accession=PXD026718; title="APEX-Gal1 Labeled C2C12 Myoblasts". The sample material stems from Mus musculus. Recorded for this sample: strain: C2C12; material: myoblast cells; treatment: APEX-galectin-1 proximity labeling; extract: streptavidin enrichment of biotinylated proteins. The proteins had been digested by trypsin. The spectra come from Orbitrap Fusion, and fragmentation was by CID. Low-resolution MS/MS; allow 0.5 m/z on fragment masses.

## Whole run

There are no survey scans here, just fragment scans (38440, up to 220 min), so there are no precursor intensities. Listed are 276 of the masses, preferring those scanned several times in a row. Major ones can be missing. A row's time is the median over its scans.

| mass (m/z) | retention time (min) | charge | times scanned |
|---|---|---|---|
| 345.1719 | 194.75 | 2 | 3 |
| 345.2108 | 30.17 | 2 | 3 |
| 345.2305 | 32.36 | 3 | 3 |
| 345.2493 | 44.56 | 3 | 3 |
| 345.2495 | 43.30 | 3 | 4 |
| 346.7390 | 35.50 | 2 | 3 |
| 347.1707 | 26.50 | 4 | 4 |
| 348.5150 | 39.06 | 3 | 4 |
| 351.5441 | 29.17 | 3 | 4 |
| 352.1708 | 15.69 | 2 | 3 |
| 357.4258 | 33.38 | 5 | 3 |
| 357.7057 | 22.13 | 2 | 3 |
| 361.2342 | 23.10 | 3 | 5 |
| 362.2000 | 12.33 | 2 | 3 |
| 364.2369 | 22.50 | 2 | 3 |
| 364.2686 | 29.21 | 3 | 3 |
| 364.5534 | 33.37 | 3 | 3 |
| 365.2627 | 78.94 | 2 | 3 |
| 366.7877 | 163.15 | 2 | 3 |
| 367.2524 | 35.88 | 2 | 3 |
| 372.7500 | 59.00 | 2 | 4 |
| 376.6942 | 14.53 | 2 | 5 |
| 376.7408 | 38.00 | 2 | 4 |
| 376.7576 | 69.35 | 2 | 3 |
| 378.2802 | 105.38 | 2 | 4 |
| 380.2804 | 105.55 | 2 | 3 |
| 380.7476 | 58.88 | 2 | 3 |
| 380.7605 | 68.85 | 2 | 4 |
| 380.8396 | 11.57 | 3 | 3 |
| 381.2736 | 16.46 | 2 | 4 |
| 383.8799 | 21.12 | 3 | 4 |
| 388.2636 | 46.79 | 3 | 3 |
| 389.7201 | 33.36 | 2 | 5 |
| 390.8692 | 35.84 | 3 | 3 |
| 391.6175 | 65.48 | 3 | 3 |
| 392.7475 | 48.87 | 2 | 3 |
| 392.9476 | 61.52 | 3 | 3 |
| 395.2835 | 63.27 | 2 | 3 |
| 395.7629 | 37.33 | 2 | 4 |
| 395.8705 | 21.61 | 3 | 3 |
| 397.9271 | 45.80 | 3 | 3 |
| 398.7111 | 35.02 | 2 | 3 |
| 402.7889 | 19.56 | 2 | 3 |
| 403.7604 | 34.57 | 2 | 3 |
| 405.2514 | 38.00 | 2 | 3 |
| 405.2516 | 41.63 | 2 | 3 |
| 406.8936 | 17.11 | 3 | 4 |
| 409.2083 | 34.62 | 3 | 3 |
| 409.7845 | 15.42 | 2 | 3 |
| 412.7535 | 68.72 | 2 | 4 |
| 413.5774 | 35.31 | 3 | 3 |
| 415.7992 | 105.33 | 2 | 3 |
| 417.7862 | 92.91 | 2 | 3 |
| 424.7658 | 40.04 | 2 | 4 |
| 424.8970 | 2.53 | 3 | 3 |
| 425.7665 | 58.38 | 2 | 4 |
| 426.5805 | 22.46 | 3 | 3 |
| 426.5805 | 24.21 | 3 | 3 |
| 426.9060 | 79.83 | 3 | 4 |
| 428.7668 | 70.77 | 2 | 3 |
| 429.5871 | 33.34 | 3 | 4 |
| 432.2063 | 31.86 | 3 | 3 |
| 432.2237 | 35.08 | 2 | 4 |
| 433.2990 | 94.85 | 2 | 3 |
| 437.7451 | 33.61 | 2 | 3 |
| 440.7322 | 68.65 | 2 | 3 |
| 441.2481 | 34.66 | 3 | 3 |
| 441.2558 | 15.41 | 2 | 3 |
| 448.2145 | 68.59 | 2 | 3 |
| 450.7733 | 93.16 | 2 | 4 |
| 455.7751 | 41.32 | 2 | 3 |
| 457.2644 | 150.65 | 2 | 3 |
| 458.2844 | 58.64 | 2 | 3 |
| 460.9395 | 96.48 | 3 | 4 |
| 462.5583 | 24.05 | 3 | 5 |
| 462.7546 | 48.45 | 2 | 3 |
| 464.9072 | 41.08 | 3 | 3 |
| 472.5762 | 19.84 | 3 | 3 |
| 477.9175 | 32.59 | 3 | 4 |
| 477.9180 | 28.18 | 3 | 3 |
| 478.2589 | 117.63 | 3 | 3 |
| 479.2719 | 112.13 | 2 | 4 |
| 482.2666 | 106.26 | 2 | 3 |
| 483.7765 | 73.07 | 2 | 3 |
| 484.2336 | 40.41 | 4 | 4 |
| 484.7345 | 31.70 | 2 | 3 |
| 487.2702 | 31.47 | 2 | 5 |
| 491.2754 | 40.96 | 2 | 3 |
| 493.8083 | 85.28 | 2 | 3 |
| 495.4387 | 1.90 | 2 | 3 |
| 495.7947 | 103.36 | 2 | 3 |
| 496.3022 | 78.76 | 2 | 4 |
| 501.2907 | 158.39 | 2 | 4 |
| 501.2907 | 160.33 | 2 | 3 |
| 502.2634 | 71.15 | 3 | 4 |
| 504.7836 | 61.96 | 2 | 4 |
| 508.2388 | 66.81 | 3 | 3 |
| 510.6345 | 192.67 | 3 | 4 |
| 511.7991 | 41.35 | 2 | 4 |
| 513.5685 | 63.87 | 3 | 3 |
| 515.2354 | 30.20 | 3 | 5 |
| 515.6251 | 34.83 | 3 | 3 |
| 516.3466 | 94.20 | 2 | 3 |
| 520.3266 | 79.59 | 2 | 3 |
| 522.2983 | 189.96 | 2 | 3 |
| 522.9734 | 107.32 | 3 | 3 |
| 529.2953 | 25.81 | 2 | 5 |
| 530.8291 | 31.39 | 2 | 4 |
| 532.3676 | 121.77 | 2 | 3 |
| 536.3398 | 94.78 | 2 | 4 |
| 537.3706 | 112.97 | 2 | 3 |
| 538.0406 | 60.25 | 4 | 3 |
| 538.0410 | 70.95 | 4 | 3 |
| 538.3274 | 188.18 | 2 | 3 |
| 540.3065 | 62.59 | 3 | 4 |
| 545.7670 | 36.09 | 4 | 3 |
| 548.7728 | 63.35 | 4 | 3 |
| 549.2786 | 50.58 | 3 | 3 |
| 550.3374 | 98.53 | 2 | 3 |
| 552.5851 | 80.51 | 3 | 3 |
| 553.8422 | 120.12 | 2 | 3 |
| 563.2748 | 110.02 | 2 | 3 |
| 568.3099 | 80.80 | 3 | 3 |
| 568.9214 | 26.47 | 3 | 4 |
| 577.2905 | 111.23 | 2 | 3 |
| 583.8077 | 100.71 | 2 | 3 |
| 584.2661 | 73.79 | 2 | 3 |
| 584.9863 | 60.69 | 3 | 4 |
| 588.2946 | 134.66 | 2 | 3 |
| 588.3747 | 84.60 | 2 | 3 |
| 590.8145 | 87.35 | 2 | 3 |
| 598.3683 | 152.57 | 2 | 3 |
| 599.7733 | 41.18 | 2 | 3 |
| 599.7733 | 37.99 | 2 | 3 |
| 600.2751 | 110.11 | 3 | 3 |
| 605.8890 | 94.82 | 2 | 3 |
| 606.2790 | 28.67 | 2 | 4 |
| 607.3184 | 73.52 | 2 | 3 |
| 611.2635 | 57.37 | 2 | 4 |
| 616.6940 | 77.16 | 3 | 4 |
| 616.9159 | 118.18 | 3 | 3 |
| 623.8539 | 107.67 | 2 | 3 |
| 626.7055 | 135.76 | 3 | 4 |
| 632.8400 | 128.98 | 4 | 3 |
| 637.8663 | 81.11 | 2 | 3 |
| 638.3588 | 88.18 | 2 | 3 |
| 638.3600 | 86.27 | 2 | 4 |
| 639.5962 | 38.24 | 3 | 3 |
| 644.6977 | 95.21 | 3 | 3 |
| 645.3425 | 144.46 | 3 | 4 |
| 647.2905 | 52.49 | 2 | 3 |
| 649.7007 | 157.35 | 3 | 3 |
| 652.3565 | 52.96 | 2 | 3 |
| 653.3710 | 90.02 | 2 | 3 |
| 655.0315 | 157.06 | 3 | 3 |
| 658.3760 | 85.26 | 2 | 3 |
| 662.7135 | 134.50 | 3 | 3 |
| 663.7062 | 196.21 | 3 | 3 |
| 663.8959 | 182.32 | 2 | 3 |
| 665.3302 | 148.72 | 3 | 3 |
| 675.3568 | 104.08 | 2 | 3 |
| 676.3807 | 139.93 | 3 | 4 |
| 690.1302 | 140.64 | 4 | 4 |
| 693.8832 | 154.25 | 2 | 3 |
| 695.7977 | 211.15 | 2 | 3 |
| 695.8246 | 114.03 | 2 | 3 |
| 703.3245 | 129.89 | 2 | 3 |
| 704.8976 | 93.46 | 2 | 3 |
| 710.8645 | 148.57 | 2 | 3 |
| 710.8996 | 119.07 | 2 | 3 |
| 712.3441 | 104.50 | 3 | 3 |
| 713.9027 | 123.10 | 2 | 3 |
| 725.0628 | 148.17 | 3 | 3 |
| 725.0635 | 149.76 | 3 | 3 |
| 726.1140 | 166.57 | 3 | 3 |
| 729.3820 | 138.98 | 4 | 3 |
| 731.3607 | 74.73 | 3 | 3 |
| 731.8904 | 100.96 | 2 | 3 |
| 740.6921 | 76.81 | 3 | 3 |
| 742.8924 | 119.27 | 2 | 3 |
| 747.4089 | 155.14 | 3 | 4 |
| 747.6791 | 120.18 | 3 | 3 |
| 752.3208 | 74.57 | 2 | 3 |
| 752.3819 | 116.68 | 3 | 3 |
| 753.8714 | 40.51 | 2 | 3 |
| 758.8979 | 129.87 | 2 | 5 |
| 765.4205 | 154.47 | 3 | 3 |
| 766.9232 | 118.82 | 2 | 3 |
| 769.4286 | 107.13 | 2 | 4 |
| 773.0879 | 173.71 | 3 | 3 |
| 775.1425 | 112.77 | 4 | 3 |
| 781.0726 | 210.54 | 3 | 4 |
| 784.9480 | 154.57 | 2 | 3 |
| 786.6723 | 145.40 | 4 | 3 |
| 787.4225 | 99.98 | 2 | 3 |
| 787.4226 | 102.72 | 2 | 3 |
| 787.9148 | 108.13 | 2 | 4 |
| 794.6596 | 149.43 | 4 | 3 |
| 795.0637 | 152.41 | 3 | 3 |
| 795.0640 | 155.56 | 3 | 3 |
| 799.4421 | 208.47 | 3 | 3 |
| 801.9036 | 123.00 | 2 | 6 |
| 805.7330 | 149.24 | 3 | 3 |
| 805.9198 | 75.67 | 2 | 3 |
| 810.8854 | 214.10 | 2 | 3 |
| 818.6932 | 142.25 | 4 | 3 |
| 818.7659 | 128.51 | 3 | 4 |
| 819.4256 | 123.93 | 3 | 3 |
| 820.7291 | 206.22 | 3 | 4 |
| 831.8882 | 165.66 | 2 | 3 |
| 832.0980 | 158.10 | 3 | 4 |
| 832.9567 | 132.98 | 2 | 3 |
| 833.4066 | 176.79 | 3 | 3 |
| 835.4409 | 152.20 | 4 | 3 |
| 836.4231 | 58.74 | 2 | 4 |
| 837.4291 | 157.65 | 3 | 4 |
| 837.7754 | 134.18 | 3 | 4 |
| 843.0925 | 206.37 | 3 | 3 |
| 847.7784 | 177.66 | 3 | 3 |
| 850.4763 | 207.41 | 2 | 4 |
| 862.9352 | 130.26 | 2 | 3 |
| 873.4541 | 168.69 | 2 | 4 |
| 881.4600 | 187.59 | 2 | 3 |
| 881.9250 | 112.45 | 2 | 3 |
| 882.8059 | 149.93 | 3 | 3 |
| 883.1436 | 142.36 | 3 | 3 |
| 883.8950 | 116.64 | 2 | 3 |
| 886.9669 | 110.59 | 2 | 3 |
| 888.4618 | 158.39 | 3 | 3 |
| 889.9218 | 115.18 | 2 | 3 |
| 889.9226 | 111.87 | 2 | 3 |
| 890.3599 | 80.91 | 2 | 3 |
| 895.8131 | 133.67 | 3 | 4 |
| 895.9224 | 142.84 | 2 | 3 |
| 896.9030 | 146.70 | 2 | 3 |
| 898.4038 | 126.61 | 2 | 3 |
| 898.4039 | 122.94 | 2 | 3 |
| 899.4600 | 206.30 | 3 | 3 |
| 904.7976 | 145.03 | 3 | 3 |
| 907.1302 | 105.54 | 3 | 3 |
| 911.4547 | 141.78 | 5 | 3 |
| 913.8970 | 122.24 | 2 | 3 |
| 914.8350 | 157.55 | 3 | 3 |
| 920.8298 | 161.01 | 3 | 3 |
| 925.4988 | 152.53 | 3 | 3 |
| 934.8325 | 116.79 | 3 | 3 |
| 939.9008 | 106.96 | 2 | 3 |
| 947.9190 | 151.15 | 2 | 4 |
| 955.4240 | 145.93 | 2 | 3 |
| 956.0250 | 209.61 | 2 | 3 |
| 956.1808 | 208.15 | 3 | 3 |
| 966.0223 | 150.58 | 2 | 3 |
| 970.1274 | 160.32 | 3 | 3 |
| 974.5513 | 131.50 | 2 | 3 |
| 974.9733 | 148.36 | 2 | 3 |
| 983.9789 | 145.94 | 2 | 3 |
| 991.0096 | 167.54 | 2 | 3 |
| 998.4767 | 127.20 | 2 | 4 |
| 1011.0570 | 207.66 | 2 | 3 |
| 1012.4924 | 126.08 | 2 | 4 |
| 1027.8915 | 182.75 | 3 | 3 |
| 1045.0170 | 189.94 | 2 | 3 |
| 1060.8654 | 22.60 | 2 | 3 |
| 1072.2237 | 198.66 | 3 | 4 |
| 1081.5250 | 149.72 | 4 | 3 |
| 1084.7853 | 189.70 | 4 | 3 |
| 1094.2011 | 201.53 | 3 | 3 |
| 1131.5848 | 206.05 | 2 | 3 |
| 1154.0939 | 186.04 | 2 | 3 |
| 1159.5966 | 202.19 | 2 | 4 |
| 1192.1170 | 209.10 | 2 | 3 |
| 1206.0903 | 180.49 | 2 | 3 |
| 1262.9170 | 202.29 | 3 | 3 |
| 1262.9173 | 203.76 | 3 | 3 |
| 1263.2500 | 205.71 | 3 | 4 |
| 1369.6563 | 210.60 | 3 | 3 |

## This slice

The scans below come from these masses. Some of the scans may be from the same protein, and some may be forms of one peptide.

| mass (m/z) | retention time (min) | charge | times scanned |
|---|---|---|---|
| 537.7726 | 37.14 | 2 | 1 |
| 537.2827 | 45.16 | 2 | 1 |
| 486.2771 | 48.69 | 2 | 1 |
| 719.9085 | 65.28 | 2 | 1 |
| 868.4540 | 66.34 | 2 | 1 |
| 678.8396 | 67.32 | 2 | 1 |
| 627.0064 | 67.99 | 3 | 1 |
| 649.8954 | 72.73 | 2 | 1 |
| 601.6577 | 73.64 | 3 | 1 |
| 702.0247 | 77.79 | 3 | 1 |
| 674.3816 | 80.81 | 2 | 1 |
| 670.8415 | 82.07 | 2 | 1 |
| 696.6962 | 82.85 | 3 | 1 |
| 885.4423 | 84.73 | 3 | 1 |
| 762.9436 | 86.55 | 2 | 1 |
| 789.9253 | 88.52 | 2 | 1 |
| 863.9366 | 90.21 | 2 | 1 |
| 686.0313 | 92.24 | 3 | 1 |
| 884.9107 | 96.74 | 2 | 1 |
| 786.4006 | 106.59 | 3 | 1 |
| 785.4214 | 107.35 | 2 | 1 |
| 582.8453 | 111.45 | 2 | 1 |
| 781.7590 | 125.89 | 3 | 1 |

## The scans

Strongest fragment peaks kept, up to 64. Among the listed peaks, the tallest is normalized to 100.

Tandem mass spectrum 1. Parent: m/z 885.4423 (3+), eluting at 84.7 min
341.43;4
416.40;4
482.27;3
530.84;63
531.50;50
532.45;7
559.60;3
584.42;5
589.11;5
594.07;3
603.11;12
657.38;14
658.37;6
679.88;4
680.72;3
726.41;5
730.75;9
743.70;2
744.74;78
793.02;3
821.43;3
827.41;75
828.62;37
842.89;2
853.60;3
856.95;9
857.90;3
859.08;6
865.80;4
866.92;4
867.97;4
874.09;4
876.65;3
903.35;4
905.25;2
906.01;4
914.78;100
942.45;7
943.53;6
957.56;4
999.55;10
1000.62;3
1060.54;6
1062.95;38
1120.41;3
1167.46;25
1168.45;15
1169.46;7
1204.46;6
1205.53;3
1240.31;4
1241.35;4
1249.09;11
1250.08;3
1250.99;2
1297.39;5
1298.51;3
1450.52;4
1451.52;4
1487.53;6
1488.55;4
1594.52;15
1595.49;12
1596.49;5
Ranking:
1. (+229.16)-GEDGK(+229.16)DGSPGEPGAN(+0.98)GLPGAAGER: 99%
Protein: Collagen alpha-1(III) chain (Col3a1, P08121)
Identified fragments: 914.78 = b15^2; 744.74 = b11^2; 827.41 = y9; 530.84 = b6^2; 1062.95 = y21^2; 1167.46 = y13; 1168.45 = y13+i; 1594.52 = y18; 657.38 = y7; 603.11 = b8^2; 1595.49 = y18+i; 999.55 = b17^2; 856.95 = b14^2; 942.45 = y10; 658.37 = y7+i; 1204.46 = b8; 1487.53 = b11; 1060.54 = b6; 584.42 = y13^2; 1451.52 = y16+i; 1488.55 = b11+i; 1450.52 = y16; 679.88 = b10^2; 793.02 = b12^2; 821.43 = b13^2; 1205.53 = b8+i

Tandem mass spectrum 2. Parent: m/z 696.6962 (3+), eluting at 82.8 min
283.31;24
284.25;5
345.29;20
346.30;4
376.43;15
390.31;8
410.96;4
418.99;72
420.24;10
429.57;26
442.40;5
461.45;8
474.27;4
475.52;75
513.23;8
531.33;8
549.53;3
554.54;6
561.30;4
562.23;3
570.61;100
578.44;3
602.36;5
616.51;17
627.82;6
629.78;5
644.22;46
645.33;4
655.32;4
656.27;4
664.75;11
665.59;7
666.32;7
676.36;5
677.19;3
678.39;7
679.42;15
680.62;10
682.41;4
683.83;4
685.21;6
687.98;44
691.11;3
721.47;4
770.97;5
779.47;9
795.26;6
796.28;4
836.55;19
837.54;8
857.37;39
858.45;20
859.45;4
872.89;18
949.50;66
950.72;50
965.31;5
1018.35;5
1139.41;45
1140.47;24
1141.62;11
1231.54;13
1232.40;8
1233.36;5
Ranking:
1. (+229.16)-GPP(+15.99)GPQGLPGQPGTAGEP(+15.99)GR: 65%
2. other: 35%
Protein: Collagen alpha-1(III) chain (Col3a1, P08121), if the peptide is right
Identified fragments: 570.61 = y12^2; 475.52 = b8^2; 418.99 = b7^2; 949.50 = b8; 1139.41 = y12; 857.37 = y9; 429.57 = y9^2; 1140.47 = y12+i; 858.45 = y9+i; 345.29 = y3; 836.55 = b7; 872.89 = b17^2; 616.51 = b11^2; 1231.54 = b11; 664.75 = b12^2; 779.47 = b6 or b15^2; 531.33 = y5; 1232.40 = b11+i; 837.54 = b7+i; 602.36 = y6; 474.27 = y4; 655.32 = y14^2

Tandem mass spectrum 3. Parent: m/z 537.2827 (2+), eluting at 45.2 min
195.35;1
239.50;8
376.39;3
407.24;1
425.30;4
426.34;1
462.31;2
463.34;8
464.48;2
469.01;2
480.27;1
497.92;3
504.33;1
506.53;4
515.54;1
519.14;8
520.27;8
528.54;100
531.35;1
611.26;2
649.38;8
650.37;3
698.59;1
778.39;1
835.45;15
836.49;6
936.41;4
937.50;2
Ranking:
1. HTGEWSK(+229.16): 99%
Protein: Collagen alpha-1(III) chain (Col3a1, P08121)
Identified fragments: 528.54 = p-18^2; 835.45 = y5; 649.38 = y3; 463.34 = y2; 836.49 = y5+i; 425.30 = b4; 936.41 = y6; 376.39 = y1; 650.37 = y3+i; 469.01 = y6^2; 611.26 = b5; 464.48 = y2+i; 937.50 = y6+i; 426.34 = b4+i

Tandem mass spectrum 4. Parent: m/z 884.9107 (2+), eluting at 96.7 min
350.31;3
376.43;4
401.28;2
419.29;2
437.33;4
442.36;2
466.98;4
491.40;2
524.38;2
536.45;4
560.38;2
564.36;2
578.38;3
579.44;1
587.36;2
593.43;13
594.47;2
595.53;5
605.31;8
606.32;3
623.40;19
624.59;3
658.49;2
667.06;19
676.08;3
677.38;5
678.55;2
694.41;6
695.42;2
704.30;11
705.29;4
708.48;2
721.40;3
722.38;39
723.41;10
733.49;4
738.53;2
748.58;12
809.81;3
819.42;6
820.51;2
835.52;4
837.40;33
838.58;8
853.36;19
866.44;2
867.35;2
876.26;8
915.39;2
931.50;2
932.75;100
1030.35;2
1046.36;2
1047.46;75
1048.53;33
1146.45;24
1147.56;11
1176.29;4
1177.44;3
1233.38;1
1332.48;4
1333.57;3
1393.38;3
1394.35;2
Ranking:
1. SGEYWVDPNQGC(+57.02)K(+229.16): 99%
Protein: Collagen alpha-1(III) chain (Col3a1, P08121)
Identified fragments: 932.75 = y6; 1047.46 = y7; 722.38 = b6; 837.40 = b7; 1146.45 = y8; 623.40 = b5; 667.06 = y9^2; 593.43 = y3; 748.58 = y10^2; 1147.56 = y8+i; 704.30 = b6-18 or y4-17; 723.41 = b6+i; 605.31 = b5-18; 838.58 = b7+i; 819.42 = b7-18; 694.41 = a6; 376.43 = y1; 536.45 = y2; 437.33 = b4; 466.98 = y6^2; 835.52 = y5; 721.40 = y4; 624.59 = b5+i; 606.32 = b5-18+i; 820.51 = b7-18+i; 524.38 = y7^2; 419.29 = b4-18; 594.47 = y3+i

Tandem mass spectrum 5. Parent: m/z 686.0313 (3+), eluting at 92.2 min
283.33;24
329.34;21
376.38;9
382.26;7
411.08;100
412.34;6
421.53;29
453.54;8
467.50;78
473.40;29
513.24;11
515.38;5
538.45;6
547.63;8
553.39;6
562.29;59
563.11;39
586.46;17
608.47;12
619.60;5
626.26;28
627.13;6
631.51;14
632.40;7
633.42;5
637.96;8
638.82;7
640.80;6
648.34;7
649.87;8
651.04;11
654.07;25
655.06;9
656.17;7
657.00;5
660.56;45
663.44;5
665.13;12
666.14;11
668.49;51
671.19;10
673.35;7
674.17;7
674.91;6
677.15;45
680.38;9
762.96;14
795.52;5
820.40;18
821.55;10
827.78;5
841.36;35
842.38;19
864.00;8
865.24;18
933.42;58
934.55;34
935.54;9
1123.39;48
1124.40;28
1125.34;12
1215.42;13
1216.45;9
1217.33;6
Ranking:
1. (+229.16)-GPPGPQGLPGQPGTAGEPGR: 90%
Protein: Collagen alpha-1(III) chain (Col3a1, P08121)
Identified fragments: 562.29 = y12^2; 933.42 = b8; 1123.39 = y12; 841.36 = y9; 934.55 = b8+i; 1124.40 = y12+i; 329.34 = y3; 842.38 = y9+i; 820.40 = b7; 586.46 = y6; 1215.42 = b11; 608.47 = b11^2; 821.55 = b7+i; 1216.45 = b11+i; 553.39 = y12-18^2; 515.38 = y5

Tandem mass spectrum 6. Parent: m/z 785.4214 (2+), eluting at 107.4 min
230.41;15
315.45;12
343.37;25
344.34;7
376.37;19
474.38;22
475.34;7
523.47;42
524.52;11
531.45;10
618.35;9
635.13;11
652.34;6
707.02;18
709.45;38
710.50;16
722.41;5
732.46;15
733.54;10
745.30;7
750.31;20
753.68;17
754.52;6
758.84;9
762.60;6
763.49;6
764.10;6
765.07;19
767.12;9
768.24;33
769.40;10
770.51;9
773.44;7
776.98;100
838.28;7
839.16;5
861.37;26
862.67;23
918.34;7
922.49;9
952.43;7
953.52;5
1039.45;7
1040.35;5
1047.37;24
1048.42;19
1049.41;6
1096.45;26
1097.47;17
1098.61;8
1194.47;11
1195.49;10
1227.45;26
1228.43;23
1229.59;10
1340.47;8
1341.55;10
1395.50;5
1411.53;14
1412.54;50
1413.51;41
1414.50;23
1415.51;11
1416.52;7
Ranking:
1. (+229.16)-LMGSNEGEFK(+229.16): 99%
Protein: Collagen alpha-1(III) chain (Col3a1, P08121)
Identified fragments: 523.47 = y2; 709.45 = y4; 861.37 = b6; 1227.45 = y9; 1096.45 = y8; 343.37 = b1; 1047.37 = b8; 1228.43 = y9+i; 474.38 = b2; 376.37 = y1; 1048.42 = b8+i; 1097.47 = y8+i; 710.50 = y4+i; 732.46 = b5; 315.45 = a1; 524.52 = y2+i; 1194.47 = b9; 531.45 = b3; 1195.49 = b9+i; 618.35 = b4; 952.43 = y6; 475.34 = b2+i; 1039.45 = y7; 918.34 = b7; 652.34 = y3; 1040.35 = y7+i; 953.52 = y6+i

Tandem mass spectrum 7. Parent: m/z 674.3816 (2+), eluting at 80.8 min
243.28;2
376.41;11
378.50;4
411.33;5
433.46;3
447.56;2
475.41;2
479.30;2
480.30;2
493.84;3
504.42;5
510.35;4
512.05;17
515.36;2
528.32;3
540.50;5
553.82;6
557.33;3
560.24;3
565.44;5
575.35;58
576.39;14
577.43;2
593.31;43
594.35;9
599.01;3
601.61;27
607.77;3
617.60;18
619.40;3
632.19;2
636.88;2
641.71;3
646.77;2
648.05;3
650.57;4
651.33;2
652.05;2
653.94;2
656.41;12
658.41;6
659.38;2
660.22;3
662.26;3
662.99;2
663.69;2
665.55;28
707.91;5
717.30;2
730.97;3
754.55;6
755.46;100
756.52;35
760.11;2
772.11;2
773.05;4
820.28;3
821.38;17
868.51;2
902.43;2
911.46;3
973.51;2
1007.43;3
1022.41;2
Ranking:
1. GGPGGPGLPGPAGK(+229.16): 99%
Protein: Collagen alpha-1(III) chain (Col3a1, P08121)
Identified fragments: 755.46 = y6; 575.35 = b8-18; 593.31 = b8; 756.52 = y6+i; 665.55 = p-18^2; 601.61 = y4; 617.60 = y12^2; 512.05 = y9^2; 576.39 = b8-18+i; 376.41 = y1; 594.35 = b8+i; 658.41 = y5; 504.42 = y3; 433.46 = y2; 659.38 = y5+i; 480.30 = b7

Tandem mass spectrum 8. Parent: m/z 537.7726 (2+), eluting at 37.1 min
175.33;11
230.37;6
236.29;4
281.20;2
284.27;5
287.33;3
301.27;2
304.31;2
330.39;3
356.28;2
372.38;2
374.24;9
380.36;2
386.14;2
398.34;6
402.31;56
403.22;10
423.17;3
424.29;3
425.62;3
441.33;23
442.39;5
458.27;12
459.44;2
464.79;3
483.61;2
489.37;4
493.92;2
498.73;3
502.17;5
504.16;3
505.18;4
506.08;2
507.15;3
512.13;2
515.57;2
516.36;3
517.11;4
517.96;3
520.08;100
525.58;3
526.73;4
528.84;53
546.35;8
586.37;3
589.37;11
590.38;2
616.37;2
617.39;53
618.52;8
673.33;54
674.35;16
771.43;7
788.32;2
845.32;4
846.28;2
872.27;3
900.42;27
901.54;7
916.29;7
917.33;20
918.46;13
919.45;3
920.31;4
Ranking:
1. (+229.16)-GDSGAPGER: 99%
Protein: Collagen alpha-1(III) chain (Col3a1, P08121)
Identified fragments: 402.31 = b2; 673.33 = y7; 617.39 = b5; 528.84 = p-18^2; 900.42 = b8; 441.33 = y4-17; 674.35 = y7+i; 458.27 = y4; 175.33 = y1; 589.37 = a5; 403.22 = b2+i; 374.24 = a2; 618.52 = b5+i; 546.35 = b4; 901.54 = b8+i; 771.43 = b7; 442.39 = y4-17+i; 489.37 = b3; 287.33 = b1; 586.37 = y6; 459.44 = y4+i; 788.32 = y8; 304.31 = y2

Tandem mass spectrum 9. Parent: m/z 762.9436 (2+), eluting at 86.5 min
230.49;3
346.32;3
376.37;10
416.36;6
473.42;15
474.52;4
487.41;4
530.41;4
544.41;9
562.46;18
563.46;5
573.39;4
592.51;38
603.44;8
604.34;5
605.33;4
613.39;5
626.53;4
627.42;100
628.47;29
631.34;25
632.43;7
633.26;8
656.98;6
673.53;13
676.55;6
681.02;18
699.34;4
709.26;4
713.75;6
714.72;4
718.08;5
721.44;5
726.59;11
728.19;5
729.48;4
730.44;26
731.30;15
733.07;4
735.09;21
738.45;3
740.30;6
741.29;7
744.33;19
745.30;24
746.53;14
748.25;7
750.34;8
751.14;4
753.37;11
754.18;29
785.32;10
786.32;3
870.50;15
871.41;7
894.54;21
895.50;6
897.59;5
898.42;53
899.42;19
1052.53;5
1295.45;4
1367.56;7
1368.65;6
Ranking:
1. (+229.16)-GEAGSPGIPGPK(+229.16): 99%
Protein: Collagen alpha-1(III) chain (Col3a1, P08121)
Identified fragments: 627.42 = y4; 898.42 = b8; 628.47 = y4+i; 754.18 = p-18^2; 631.34 = b5; 894.54 = y7; 899.42 = b8+i; 870.50 = a8; 473.42 = y2; 785.32 = b7; 376.37 = y1; 544.41 = b4; 603.44 = a5; 632.43 = b5+i; 895.50 = y7+i; 740.30 = y5; 416.36 = b2; 1052.53 = b10; 728.19 = b6; 613.39 = b5-18; 530.41 = y3; 474.52 = y2+i; 487.41 = b3; 786.32 = b7+i

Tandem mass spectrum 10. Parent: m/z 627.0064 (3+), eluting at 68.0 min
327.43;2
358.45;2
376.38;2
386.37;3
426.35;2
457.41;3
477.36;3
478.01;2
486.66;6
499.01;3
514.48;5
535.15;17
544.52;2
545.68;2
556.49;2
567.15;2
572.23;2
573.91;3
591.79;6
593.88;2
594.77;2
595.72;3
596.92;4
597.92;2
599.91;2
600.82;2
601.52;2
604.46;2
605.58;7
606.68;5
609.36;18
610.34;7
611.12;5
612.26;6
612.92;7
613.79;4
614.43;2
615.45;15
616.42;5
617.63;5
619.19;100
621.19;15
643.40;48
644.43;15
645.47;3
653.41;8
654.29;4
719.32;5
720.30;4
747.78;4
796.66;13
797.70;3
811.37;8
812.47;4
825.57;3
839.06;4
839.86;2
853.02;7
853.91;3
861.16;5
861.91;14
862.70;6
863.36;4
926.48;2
Ranking:
1. (+229.16)-GVAGEPGRDGTPGGPGIR: 99%
Protein: Collagen alpha-1(III) chain (Col3a1, P08121)
Identified fragments: 619.19 = y13^2; 643.40 = b5; 535.15 = b9^2; 644.43 = b5+i; 621.19 = p-18^3; 615.45 = a5; 796.66 = b16^2; 811.37 = y9; 653.41 = y7; 853.02 = b17^2; 514.48 = b4; 812.47 = y9+i; 654.29 = y7+i; 386.37 = b2; 457.41 = b3; 926.48 = y10

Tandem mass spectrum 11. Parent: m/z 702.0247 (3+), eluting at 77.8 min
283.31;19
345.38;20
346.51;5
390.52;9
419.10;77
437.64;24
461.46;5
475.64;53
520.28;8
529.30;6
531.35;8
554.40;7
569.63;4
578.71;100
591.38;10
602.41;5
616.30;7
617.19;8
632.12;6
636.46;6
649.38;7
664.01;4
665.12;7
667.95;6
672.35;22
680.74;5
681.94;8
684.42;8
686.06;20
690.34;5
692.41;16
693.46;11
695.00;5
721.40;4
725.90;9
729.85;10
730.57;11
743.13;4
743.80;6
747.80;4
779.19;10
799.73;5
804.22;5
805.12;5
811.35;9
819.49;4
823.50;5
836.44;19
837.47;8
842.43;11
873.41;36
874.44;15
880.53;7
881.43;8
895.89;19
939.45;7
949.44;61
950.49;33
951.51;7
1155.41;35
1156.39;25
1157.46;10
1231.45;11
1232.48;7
Ranking:
1. (+229.16)-GPP(+15.99)GPQGLPGQP(+15.99)GTAGEP(+15.99)GR: 70%
2. other: 30%
Protein: Collagen alpha-1(III) chain (Col3a1, P08121), if the peptide is right
Identified fragments: 578.71 = y12^2; 949.44 = b8; 873.41 = y9; 1155.41 = y12; 950.49 = b8+i; 1156.39 = y12+i; 836.44 = b7; 692.41 = b13-18^2; 874.44 = y9+i; 1231.45 = b11; 779.19 = b6; 531.35 = y5; 837.47 = b7+i; 1232.48 = b11+i; 880.53 = b17^2; 616.30 = b11^2; 554.40 = b4; 804.22 = y17^2

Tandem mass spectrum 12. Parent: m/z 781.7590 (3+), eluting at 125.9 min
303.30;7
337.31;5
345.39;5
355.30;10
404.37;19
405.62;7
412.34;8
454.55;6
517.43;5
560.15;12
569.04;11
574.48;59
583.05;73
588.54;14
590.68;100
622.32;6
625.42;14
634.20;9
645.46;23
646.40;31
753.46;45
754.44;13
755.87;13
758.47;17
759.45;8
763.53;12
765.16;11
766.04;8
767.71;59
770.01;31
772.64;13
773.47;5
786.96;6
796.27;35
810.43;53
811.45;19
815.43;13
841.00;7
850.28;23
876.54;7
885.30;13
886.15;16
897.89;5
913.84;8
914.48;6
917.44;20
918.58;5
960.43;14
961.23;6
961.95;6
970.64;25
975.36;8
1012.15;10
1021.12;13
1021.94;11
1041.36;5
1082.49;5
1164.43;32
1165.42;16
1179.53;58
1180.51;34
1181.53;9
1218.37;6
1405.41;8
Ranking:
1. (+229.16)-GPP(+15.99)GAQGPP(+15.99)GSPGPLGIAGLTGAR: 65%
2. other: 35%
Protein: Collagen alpha-1(III) chain (Col3a1, P08121), if the peptide is right
Identified fragments: 590.68 = y13^2; 583.05 = b11^2; 574.48 = y6; 767.71 = y17^2; 1179.53 = y13; 810.43 = b7; 753.46 = b6; 796.27 = y18^2; 1180.51 = y13+i; 1164.43 = b11; 970.64 = b20^2; 645.46 = y7; 850.28 = b17^2; 404.37 = y4; 811.45 = b7+i; 758.47 = y8; 1165.42 = b11+i; 625.42 = b5; 755.87 = b15-18^2; 815.43 = y9; 1021.12 = b21^2; 754.44 = b6+i; 765.16 = b15^2; 1012.15 = b21-18^2; 634.20 = y14^2; 759.45 = y8+i; 303.30 = y3; 876.54 = b18-18^2; 841.00 = b17-18^2; 786.96 = y18-18^2; 622.32 = b12-18^2; 517.43 = y5; 1082.49 = y12

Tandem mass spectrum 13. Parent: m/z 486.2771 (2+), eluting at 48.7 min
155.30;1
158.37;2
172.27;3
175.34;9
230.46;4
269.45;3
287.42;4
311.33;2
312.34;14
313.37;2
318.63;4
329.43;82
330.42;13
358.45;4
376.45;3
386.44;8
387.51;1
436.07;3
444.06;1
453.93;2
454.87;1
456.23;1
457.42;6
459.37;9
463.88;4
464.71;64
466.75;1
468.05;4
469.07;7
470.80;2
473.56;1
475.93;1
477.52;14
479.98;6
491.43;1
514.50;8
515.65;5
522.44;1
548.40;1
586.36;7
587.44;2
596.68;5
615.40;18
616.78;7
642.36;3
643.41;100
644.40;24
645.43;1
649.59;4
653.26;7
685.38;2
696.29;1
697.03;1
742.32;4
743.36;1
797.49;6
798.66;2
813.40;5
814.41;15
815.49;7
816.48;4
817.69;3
Compared with scan 10, this peptide measures about 907.46 Da lighter. Recurring here: that scan's b2, b3, b4 and b5.
Ranking:
1. (+229.16)-GVAGEPGR: 95%
Protein: Collagen alpha-1(III) chain (Col3a1, P08121)
Identified fragments: 643.41 = b5; 329.43 = y3; 644.40 = b5+i; 615.40 = a5; 312.34 = y3-17; 477.52 = p-18^2; 175.34 = y1; 514.50 = b4; 386.44 = b2; 586.36 = y6; 457.42 = b3; 797.49 = b7; 358.45 = a2; 287.42 = b1; 311.33 = y3-18; 798.66 = b7+i; 685.38 = y7; 587.44 = y6+i; 387.51 = b2+i

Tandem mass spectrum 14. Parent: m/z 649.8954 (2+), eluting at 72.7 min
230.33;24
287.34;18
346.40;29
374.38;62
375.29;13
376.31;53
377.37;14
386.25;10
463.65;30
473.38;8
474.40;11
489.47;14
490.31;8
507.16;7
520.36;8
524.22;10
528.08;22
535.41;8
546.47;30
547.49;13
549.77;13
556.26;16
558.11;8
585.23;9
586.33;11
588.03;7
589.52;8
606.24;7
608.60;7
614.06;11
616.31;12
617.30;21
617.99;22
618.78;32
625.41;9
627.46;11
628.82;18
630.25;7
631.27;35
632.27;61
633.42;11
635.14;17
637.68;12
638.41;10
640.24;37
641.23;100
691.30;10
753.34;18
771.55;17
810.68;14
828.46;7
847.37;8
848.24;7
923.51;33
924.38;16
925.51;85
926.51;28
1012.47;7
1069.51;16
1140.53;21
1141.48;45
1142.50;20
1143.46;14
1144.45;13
Ranking:
1. (+229.16)-GSPGPQGIK(+229.16): 99%
Protein: Collagen alpha-1(III) chain (Col3a1, P08121)
Identified fragments: 641.23 = p-18^2; 925.51 = y7; 374.38 = b2; 376.31 = y1; 923.51 = b8; 546.47 = y3; 463.65 = y7^2; 346.40 = a2; 926.51 = y7+i; 753.34 = b6; 287.34 = b1; 771.55 = y5; 924.38 = b8+i; 489.47 = y2; 377.37 = y1+i; 547.49 = y3+i; 375.29 = b2+i; 386.25 = y5^2; 625.41 = b5; 828.46 = y6; 507.16 = y8^2; 1012.47 = y8

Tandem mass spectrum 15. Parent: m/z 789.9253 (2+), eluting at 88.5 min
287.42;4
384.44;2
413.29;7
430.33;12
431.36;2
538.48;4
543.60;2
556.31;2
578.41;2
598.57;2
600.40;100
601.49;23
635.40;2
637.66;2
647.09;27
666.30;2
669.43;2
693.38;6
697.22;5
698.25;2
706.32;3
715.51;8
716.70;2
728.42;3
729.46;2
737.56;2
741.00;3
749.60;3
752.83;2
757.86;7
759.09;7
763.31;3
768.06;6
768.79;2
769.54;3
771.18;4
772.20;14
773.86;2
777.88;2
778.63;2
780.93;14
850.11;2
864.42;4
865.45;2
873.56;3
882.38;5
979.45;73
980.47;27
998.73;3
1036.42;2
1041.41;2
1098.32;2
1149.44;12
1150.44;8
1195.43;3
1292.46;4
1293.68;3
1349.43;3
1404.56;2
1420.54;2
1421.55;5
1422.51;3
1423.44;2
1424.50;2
Ranking:
1. (+229.16)-GPPGPAGTN(+0.98)GIPGTR: 99%
Protein: Collagen alpha-1(III) chain (Col3a1, P08121)
Identified fragments: 600.40 = y6; 979.45 = b9; 980.47 = b9+i; 647.09 = y14^2; 601.49 = y6+i; 780.93 = p-18^2; 430.33 = y4; 1149.44 = b11; 1150.44 = b11+i; 715.51 = y7; 413.29 = y4-17; 697.22 = y7-18; 538.48 = b4; 864.42 = b8; 763.31 = b7; 873.56 = y9; 706.32 = b6; 1041.41 = y11; 1404.56 = b14; 635.40 = b5; 431.36 = y4+i; 716.70 = y7+i; 865.45 = b8+i

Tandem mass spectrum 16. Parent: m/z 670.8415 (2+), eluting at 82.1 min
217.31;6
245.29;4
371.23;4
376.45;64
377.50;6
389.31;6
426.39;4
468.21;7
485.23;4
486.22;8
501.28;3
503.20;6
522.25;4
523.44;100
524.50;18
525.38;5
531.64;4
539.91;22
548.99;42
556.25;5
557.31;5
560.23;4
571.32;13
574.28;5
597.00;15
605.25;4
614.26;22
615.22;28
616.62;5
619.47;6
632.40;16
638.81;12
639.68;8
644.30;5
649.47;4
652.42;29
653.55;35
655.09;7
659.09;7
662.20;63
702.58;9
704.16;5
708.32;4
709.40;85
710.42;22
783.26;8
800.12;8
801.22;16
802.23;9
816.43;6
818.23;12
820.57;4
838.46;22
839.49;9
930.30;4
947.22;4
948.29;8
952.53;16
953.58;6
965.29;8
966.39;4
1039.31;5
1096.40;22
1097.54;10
Compared with scan 6, this peptide measures about 229.16 Da lighter. Recurring here: that scan's y1, y2, y3, y4, y6 and y8. Shifted by that mass: that scan's b2 to 245.29, b4 to 389.31, b5 to 503.20, b6 to 632.40, b8 to 818.23.
Ranking:
1. LMGSNEGEFK(+229.16): 99%
Protein: Collagen alpha-1(III) chain (Col3a1, P08121)
Identified fragments: 523.44 = y2; 709.40 = y4; 376.45 = y1; 662.20 = p-18^2; 548.99 = y8^2; 652.42 = y3; 615.22 = b6-17; 838.46 = y5; 1096.40 = y8; 539.91 = y8-18^2; 614.26 = b6-18 or y9^2; 710.42 = y4+i; 524.50 = y2+i; 801.22 = b8-17; 952.53 = y6; 632.40 = b6; 818.23 = b8; 1097.54 = y8+i; 802.23 = b8-17+i; 839.49 = y5+i; 948.29 = b9-17; 486.22 = b5-17; 965.29 = b9; 503.20 = b5; 377.50 = y1+i; 953.58 = y6+i; 217.31 = a2; 389.31 = b4; 245.29 = b2; 820.57 = y5-18; 371.23 = b4-18; 966.39 = b9+i; 485.23 = b5-18

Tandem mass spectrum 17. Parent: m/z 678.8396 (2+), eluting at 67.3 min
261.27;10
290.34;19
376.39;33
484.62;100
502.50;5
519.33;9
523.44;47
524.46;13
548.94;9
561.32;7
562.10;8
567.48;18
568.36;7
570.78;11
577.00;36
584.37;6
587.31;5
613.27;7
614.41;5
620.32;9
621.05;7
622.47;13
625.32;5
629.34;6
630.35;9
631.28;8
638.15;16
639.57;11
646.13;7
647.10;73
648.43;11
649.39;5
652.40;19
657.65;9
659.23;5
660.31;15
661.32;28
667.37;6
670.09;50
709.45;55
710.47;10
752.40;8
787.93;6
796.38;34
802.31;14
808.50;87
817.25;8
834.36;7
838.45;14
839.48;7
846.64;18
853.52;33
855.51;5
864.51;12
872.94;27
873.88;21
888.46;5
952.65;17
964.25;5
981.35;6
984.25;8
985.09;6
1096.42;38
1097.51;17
Relative to scan 16, the neutral mass is about 16.00 Da heavier. Recurring here: scan 16's y1, y2, y3, y4, y5, y6, y8 and y8^2. Shifted by that mass: that scan's b2 to 261.27, b5 to 519.33, b6 to 648.43, b8 to 834.36, b9 to 981.35.
Ranking:
1. LM(+15.99)GSNEGEFK(+229.16): 99%
Protein: Collagen alpha-1(III) chain (Col3a1, P08121)
Identified fragments: 709.45 = y4; 670.09 = p-18^2; 523.44 = y2; 1096.42 = y8; 376.39 = y1; 652.40 = y3; 290.34 = a3; 952.65 = y6; 1097.51 = y8+i; 838.45 = y5; 524.46 = y2+i; 622.47 = y9^2; 648.43 = b6; 261.27 = b2; 710.47 = y4+i; 519.33 = b5; 620.32 = a6; 548.94 = y8^2; 630.35 = b6-18; 817.25 = b8-17; 834.36 = b8; 839.48 = y5+i; 981.35 = b9; 649.39 = b6+i

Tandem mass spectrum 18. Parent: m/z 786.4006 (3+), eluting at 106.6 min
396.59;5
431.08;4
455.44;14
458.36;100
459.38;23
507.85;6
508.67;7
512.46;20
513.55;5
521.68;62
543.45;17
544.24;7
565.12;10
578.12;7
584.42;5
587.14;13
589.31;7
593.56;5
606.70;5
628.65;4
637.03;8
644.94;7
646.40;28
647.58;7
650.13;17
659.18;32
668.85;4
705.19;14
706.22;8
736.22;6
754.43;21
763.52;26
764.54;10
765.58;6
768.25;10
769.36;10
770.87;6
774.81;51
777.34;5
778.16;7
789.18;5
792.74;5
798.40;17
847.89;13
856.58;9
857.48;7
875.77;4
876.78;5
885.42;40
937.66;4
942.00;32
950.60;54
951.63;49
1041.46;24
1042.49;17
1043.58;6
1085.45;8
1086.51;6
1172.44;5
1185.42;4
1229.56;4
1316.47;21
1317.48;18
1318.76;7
Ranking:
1. (+229.16)-GPAGPPGPPGASGSPGLQGMPGER: 99%
Protein: Collagen alpha-1(III) chain (Col3a1, P08121)
Identified fragments: 458.36 = y4; 521.68 = y10^2; 950.60 = b20^2; 885.42 = b19^2; 659.18 = b14^2; 646.40 = y6; 763.52 = b7; 1041.46 = y10; 459.38 = y4+i; 512.46 = b4; 1042.49 = y10+i; 543.45 = b11^2; 650.13 = b14-18^2; 455.44 = b3; 587.14 = b12^2; 565.12 = y11^2; 764.54 = b7+i; 856.58 = b18^2; 1085.45 = b11; 637.03 = y13^2; 647.58 = y6+i; 589.31 = y5; 736.22 = b16^2; 1086.51 = b11+i; 593.56 = y12^2; 792.74 = b17^2; 513.55 = b4+i; 1229.56 = b13

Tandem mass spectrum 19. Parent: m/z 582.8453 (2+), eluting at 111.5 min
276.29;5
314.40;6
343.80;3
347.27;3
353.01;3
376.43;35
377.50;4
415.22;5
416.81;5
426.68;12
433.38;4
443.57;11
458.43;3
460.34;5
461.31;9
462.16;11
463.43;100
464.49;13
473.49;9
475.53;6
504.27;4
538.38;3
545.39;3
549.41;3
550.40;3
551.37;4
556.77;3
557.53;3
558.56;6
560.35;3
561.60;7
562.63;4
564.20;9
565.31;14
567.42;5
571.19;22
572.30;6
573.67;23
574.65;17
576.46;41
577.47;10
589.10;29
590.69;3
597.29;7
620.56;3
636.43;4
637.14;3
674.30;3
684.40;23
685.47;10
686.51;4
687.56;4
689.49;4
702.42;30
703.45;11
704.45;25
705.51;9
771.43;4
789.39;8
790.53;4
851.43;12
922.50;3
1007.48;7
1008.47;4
Ranking:
1. ELAFQISK(+229.16): 98%
Protein: ATP-dependent RNA helicase DDX39A (Ddx39a, Q8VDW0) (or a close relative)
Identified fragments: 463.43 = y2; 576.46 = y3; 376.43 = y1; 702.42 = b6; 589.10 = b5; 704.45 = y4; 684.40 = b6-18; 573.67 = p-18^2; 571.19 = b5-18; 464.49 = y2+i; 426.68 = y5^2; 851.43 = y5; 703.45 = b6+i; 462.16 = y6^2; 577.47 = y3+i; 461.31 = b4; 705.51 = y4+i; 789.39 = b7; 790.53 = b7+i; 771.43 = b7-18; 377.50 = y1+i; 922.50 = y6

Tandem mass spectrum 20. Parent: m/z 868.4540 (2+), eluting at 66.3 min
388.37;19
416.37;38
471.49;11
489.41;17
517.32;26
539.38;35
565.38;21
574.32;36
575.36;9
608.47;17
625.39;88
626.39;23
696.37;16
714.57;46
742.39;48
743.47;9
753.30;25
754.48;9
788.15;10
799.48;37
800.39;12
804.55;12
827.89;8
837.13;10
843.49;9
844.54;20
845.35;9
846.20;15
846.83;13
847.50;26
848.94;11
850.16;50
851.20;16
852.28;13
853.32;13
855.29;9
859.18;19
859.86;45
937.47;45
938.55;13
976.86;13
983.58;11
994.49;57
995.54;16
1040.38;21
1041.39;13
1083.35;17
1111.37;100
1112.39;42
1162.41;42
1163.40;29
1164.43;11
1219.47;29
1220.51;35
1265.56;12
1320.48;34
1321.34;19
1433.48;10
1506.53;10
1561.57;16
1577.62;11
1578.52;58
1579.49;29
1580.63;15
Ranking:
1. (+229.16)-GETGPAGPSGAPGPAGAR: 99%
Protein: Collagen alpha-1(III) chain (Col3a1, P08121)
Identified fragments: 1111.37 = b11; 625.39 = y7; 994.49 = y12; 742.39 = b6; 859.86 = p-18^2; 937.47 = y11; 1162.41 = y14; 1112.39 = b11+i; 416.37 = b2; 799.48 = b7; 574.32 = b4; 1320.48 = y16; 1219.47 = y15; 1163.40 = y14+i; 517.32 = b3; 753.30 = y9; 626.39 = y7+i; 1040.38 = b10; 1321.34 = y16+i; 388.37 = a2; 489.41 = a3; 696.37 = y8; 995.54 = y12+i; 938.55 = y11+i; 1041.39 = b10+i; 800.39 = b7+i; 1265.56 = b13; 471.49 = y5; 983.58 = b9; 743.47 = b6+i; 754.48 = y9+i; 575.36 = b4+i

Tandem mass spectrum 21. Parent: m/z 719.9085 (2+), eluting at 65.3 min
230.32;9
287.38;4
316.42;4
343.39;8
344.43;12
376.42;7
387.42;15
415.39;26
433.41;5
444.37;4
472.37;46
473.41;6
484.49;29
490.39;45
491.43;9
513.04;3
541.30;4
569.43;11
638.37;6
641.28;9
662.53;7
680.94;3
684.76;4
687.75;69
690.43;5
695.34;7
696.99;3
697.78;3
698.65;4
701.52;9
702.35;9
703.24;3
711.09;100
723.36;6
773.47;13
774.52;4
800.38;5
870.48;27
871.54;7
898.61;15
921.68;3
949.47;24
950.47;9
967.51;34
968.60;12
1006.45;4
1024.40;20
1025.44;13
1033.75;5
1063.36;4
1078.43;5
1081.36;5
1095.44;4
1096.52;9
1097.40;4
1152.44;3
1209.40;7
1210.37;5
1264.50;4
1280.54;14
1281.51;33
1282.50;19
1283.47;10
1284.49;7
Ranking:
1. (+229.16)-GGAGPPGPEGGK(+229.16): 99%
Protein: Collagen alpha-1(III) chain (Col3a1, P08121)
Identified fragments: 711.09 = p-18^2; 472.37 = b4; 490.39 = y3; 967.51 = y8; 484.49 = y8^2; 870.48 = y7; 415.39 = b3; 949.47 = b9; 1024.40 = y9; 387.42 = a3 or y6^2; 773.47 = y6; 1025.44 = y9+i; 344.43 = b2; 968.60 = y8+i; 569.43 = b5; 950.47 = b9+i; 491.43 = y3+i; 376.42 = y1; 871.54 = y7+i; 638.37 = a6; 723.36 = b7; 433.41 = y2; 287.38 = b1; 541.30 = a5; 444.37 = a4; 316.42 = a2; 774.52 = y6+i; 513.04 = y9^2

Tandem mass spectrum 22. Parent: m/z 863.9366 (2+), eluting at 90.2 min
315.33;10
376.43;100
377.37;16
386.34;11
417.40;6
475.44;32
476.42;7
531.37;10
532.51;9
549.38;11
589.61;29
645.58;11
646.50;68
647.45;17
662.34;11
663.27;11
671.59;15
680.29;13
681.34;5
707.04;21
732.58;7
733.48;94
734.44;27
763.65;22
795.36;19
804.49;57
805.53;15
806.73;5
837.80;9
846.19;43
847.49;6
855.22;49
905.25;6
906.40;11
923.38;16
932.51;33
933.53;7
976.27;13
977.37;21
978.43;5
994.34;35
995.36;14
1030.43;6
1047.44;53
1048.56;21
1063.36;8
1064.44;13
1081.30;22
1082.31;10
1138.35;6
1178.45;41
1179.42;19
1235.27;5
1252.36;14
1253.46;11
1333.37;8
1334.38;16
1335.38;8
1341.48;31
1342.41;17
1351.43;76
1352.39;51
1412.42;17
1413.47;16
Ranking:
1. NSIAYMDQASGNVK(+229.16): 99%
Protein: Collagen alpha-1(III) chain (Col3a1, P08121)
Identified fragments: 376.43 = y1; 733.48 = y5; 1351.43 = b13; 646.50 = y4; 804.49 = y6; 1047.44 = y8; 1352.39 = b13+i; 855.22 = p-18^2; 1178.45 = y9; 994.34 = b9; 932.51 = y7; 475.44 = y2; 1341.48 = y10; 589.61 = y3 or y9^2; 734.44 = y5+i; 763.65 = y12^2; 1081.30 = b10; 977.37 = b9-17; 1048.56 = y8+i; 707.04 = y11^2; 795.36 = b7; 1179.42 = y9+i; 647.45 = y4+i; 1342.41 = y10+i; 923.38 = b8; 377.37 = y1+i; 671.59 = y10^2; 805.53 = y6+i; 1252.36 = b12; 995.36 = b9+i; 976.27 = b9-18; 1064.44 = b10-17; 680.29 = b6; 386.34 = b4; 1253.46 = b12+i; 549.38 = b5; 906.40 = b8-17; 662.34 = b6-18; 315.33 = b3; 531.37 = b5-18; 1082.31 = b10+i; 1333.37 = b13-18; 1063.36 = b10-18; 476.42 = y2+i; 933.53 = y7+i; 1030.43 = y8-17; 905.25 = b8-18; 1138.35 = b11; 978.43 = b9-17+i; 681.34 = b6+i

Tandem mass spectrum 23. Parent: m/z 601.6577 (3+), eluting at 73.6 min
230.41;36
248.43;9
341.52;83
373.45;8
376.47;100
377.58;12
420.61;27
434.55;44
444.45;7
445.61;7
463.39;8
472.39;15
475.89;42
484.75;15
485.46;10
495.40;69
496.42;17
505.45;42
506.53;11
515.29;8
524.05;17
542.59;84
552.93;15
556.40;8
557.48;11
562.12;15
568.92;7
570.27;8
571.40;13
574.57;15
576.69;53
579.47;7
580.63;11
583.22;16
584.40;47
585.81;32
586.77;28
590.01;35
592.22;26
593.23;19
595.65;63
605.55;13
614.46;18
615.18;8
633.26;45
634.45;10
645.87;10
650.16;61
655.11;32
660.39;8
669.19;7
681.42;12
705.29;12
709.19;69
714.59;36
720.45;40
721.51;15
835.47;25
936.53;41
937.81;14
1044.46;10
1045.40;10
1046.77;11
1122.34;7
Ranking:
1. (+229.16)-KHWWTDSGAEK(+229.16): 90%
2. K(+229.16)HWWTDSGAEK(+229.16): 5%
Protein: Collagen alpha-1(III) chain (Col3a1, P08121)
Identified fragments, assuming the first: 376.47 = y1; 542.59 = b6^2; 341.52 = b3^2; 495.40 = b2; 595.65 = p-18^3; 650.16 = b9^2; 633.26 = y4; 434.55 = b4^2; 505.45 = y2; 936.53 = y7; 720.45 = y5; 714.59 = b10^2; 655.11 = y9^2; 585.81 = b7^2; 835.47 = y6; 614.46 = b8^2; 496.42 = b2+i; 721.51 = y5+i; 484.75 = b5^2; 562.12 = y8^2; 605.55 = b8-18^2; 681.42 = b3; 377.58 = y1+i; 506.53 = y2+i; 634.45 = y4+i; 248.43 = b2^2

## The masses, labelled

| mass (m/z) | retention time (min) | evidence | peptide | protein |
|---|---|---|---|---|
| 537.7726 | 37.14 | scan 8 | (+229.16)-GDSGAPGER | Col3a1 |
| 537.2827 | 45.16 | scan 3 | HTGEWSK(+229.16) | Col3a1 |
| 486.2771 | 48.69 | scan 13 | (+229.16)-GVAGEPGR | Col3a1 |
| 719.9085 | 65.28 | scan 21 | (+229.16)-GGAGPPGPEGGK(+229.16) | Col3a1 |
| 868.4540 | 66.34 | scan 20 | (+229.16)-GETGPAGPSGAPGPAGAR | Col3a1 |
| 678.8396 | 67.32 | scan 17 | LM(+15.99)GSNEGEFK(+229.16) | Col3a1 |
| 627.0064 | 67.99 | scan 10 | (+229.16)-GVAGEPGRDGTPGGPGIR | Col3a1 |
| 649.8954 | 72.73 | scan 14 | (+229.16)-GSPGPQGIK(+229.16) | Col3a1 |
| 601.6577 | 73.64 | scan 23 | (+229.16)-KHWWTDSGAEK(+229.16) (site uncertain) | Col3a1 |
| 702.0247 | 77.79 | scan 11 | (+229.16)-GPP(+15.99)GPQGLPGQP(+15.99)GTAGEP(+15.99)GR (uncertain) | Col3a1, if the peptide is right |
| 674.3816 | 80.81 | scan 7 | GGPGGPGLPGPAGK(+229.16) | Col3a1 |
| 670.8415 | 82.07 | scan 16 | LMGSNEGEFK(+229.16) | Col3a1 |
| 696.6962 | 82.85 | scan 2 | (+229.16)-GPP(+15.99)GPQGLPGQPGTAGEP(+15.99)GR (uncertain) | Col3a1, if the peptide is right |
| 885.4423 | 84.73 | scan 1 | (+229.16)-GEDGK(+229.16)DGSPGEPGAN(+0.98)GLPGAAGER | Col3a1 |
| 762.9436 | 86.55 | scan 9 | (+229.16)-GEAGSPGIPGPK(+229.16) | Col3a1 |
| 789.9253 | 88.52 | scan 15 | (+229.16)-GPPGPAGTN(+0.98)GIPGTR | Col3a1 |
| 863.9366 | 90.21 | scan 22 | NSIAYMDQASGNVK(+229.16) | Col3a1 |
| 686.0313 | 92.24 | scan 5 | (+229.16)-GPPGPQGLPGQPGTAGEPGR | Col3a1 |
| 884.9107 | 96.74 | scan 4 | SGEYWVDPNQGC(+57.02)K(+229.16) | Col3a1 |
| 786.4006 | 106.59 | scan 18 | (+229.16)-GPAGPPGPPGASGSPGLQGMPGER | Col3a1 |
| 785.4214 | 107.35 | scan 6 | (+229.16)-LMGSNEGEFK(+229.16) | Col3a1 |
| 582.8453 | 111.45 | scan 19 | ELAFQISK(+229.16) | Ddx39a (or a close relative) |
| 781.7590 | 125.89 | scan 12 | (+229.16)-GPP(+15.99)GAQGPP(+15.99)GSPGPLGIAGLTGAR (uncertain) | Col3a1, if the peptide is right |

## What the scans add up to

- Scans 1, 3, 4, 5, 6, 7, 8, 9, 10, 13, 14, 15, 16, 17, 18, 20, 21, 22 and 23: 17 peptides of Collagen alpha-1(III) chain (Col3a1, P08121). These scans cover residues 413-427, 449-484, 518-535, 596-609, 674-682, 695-730, 968-976, 992-1011, 1064-1081, 1272-1284, 1311-1321, 1372-1385, 1390-1399 and 1418-1424 of its 1464 residues. Scans 2, 11 and 12 may belong here too.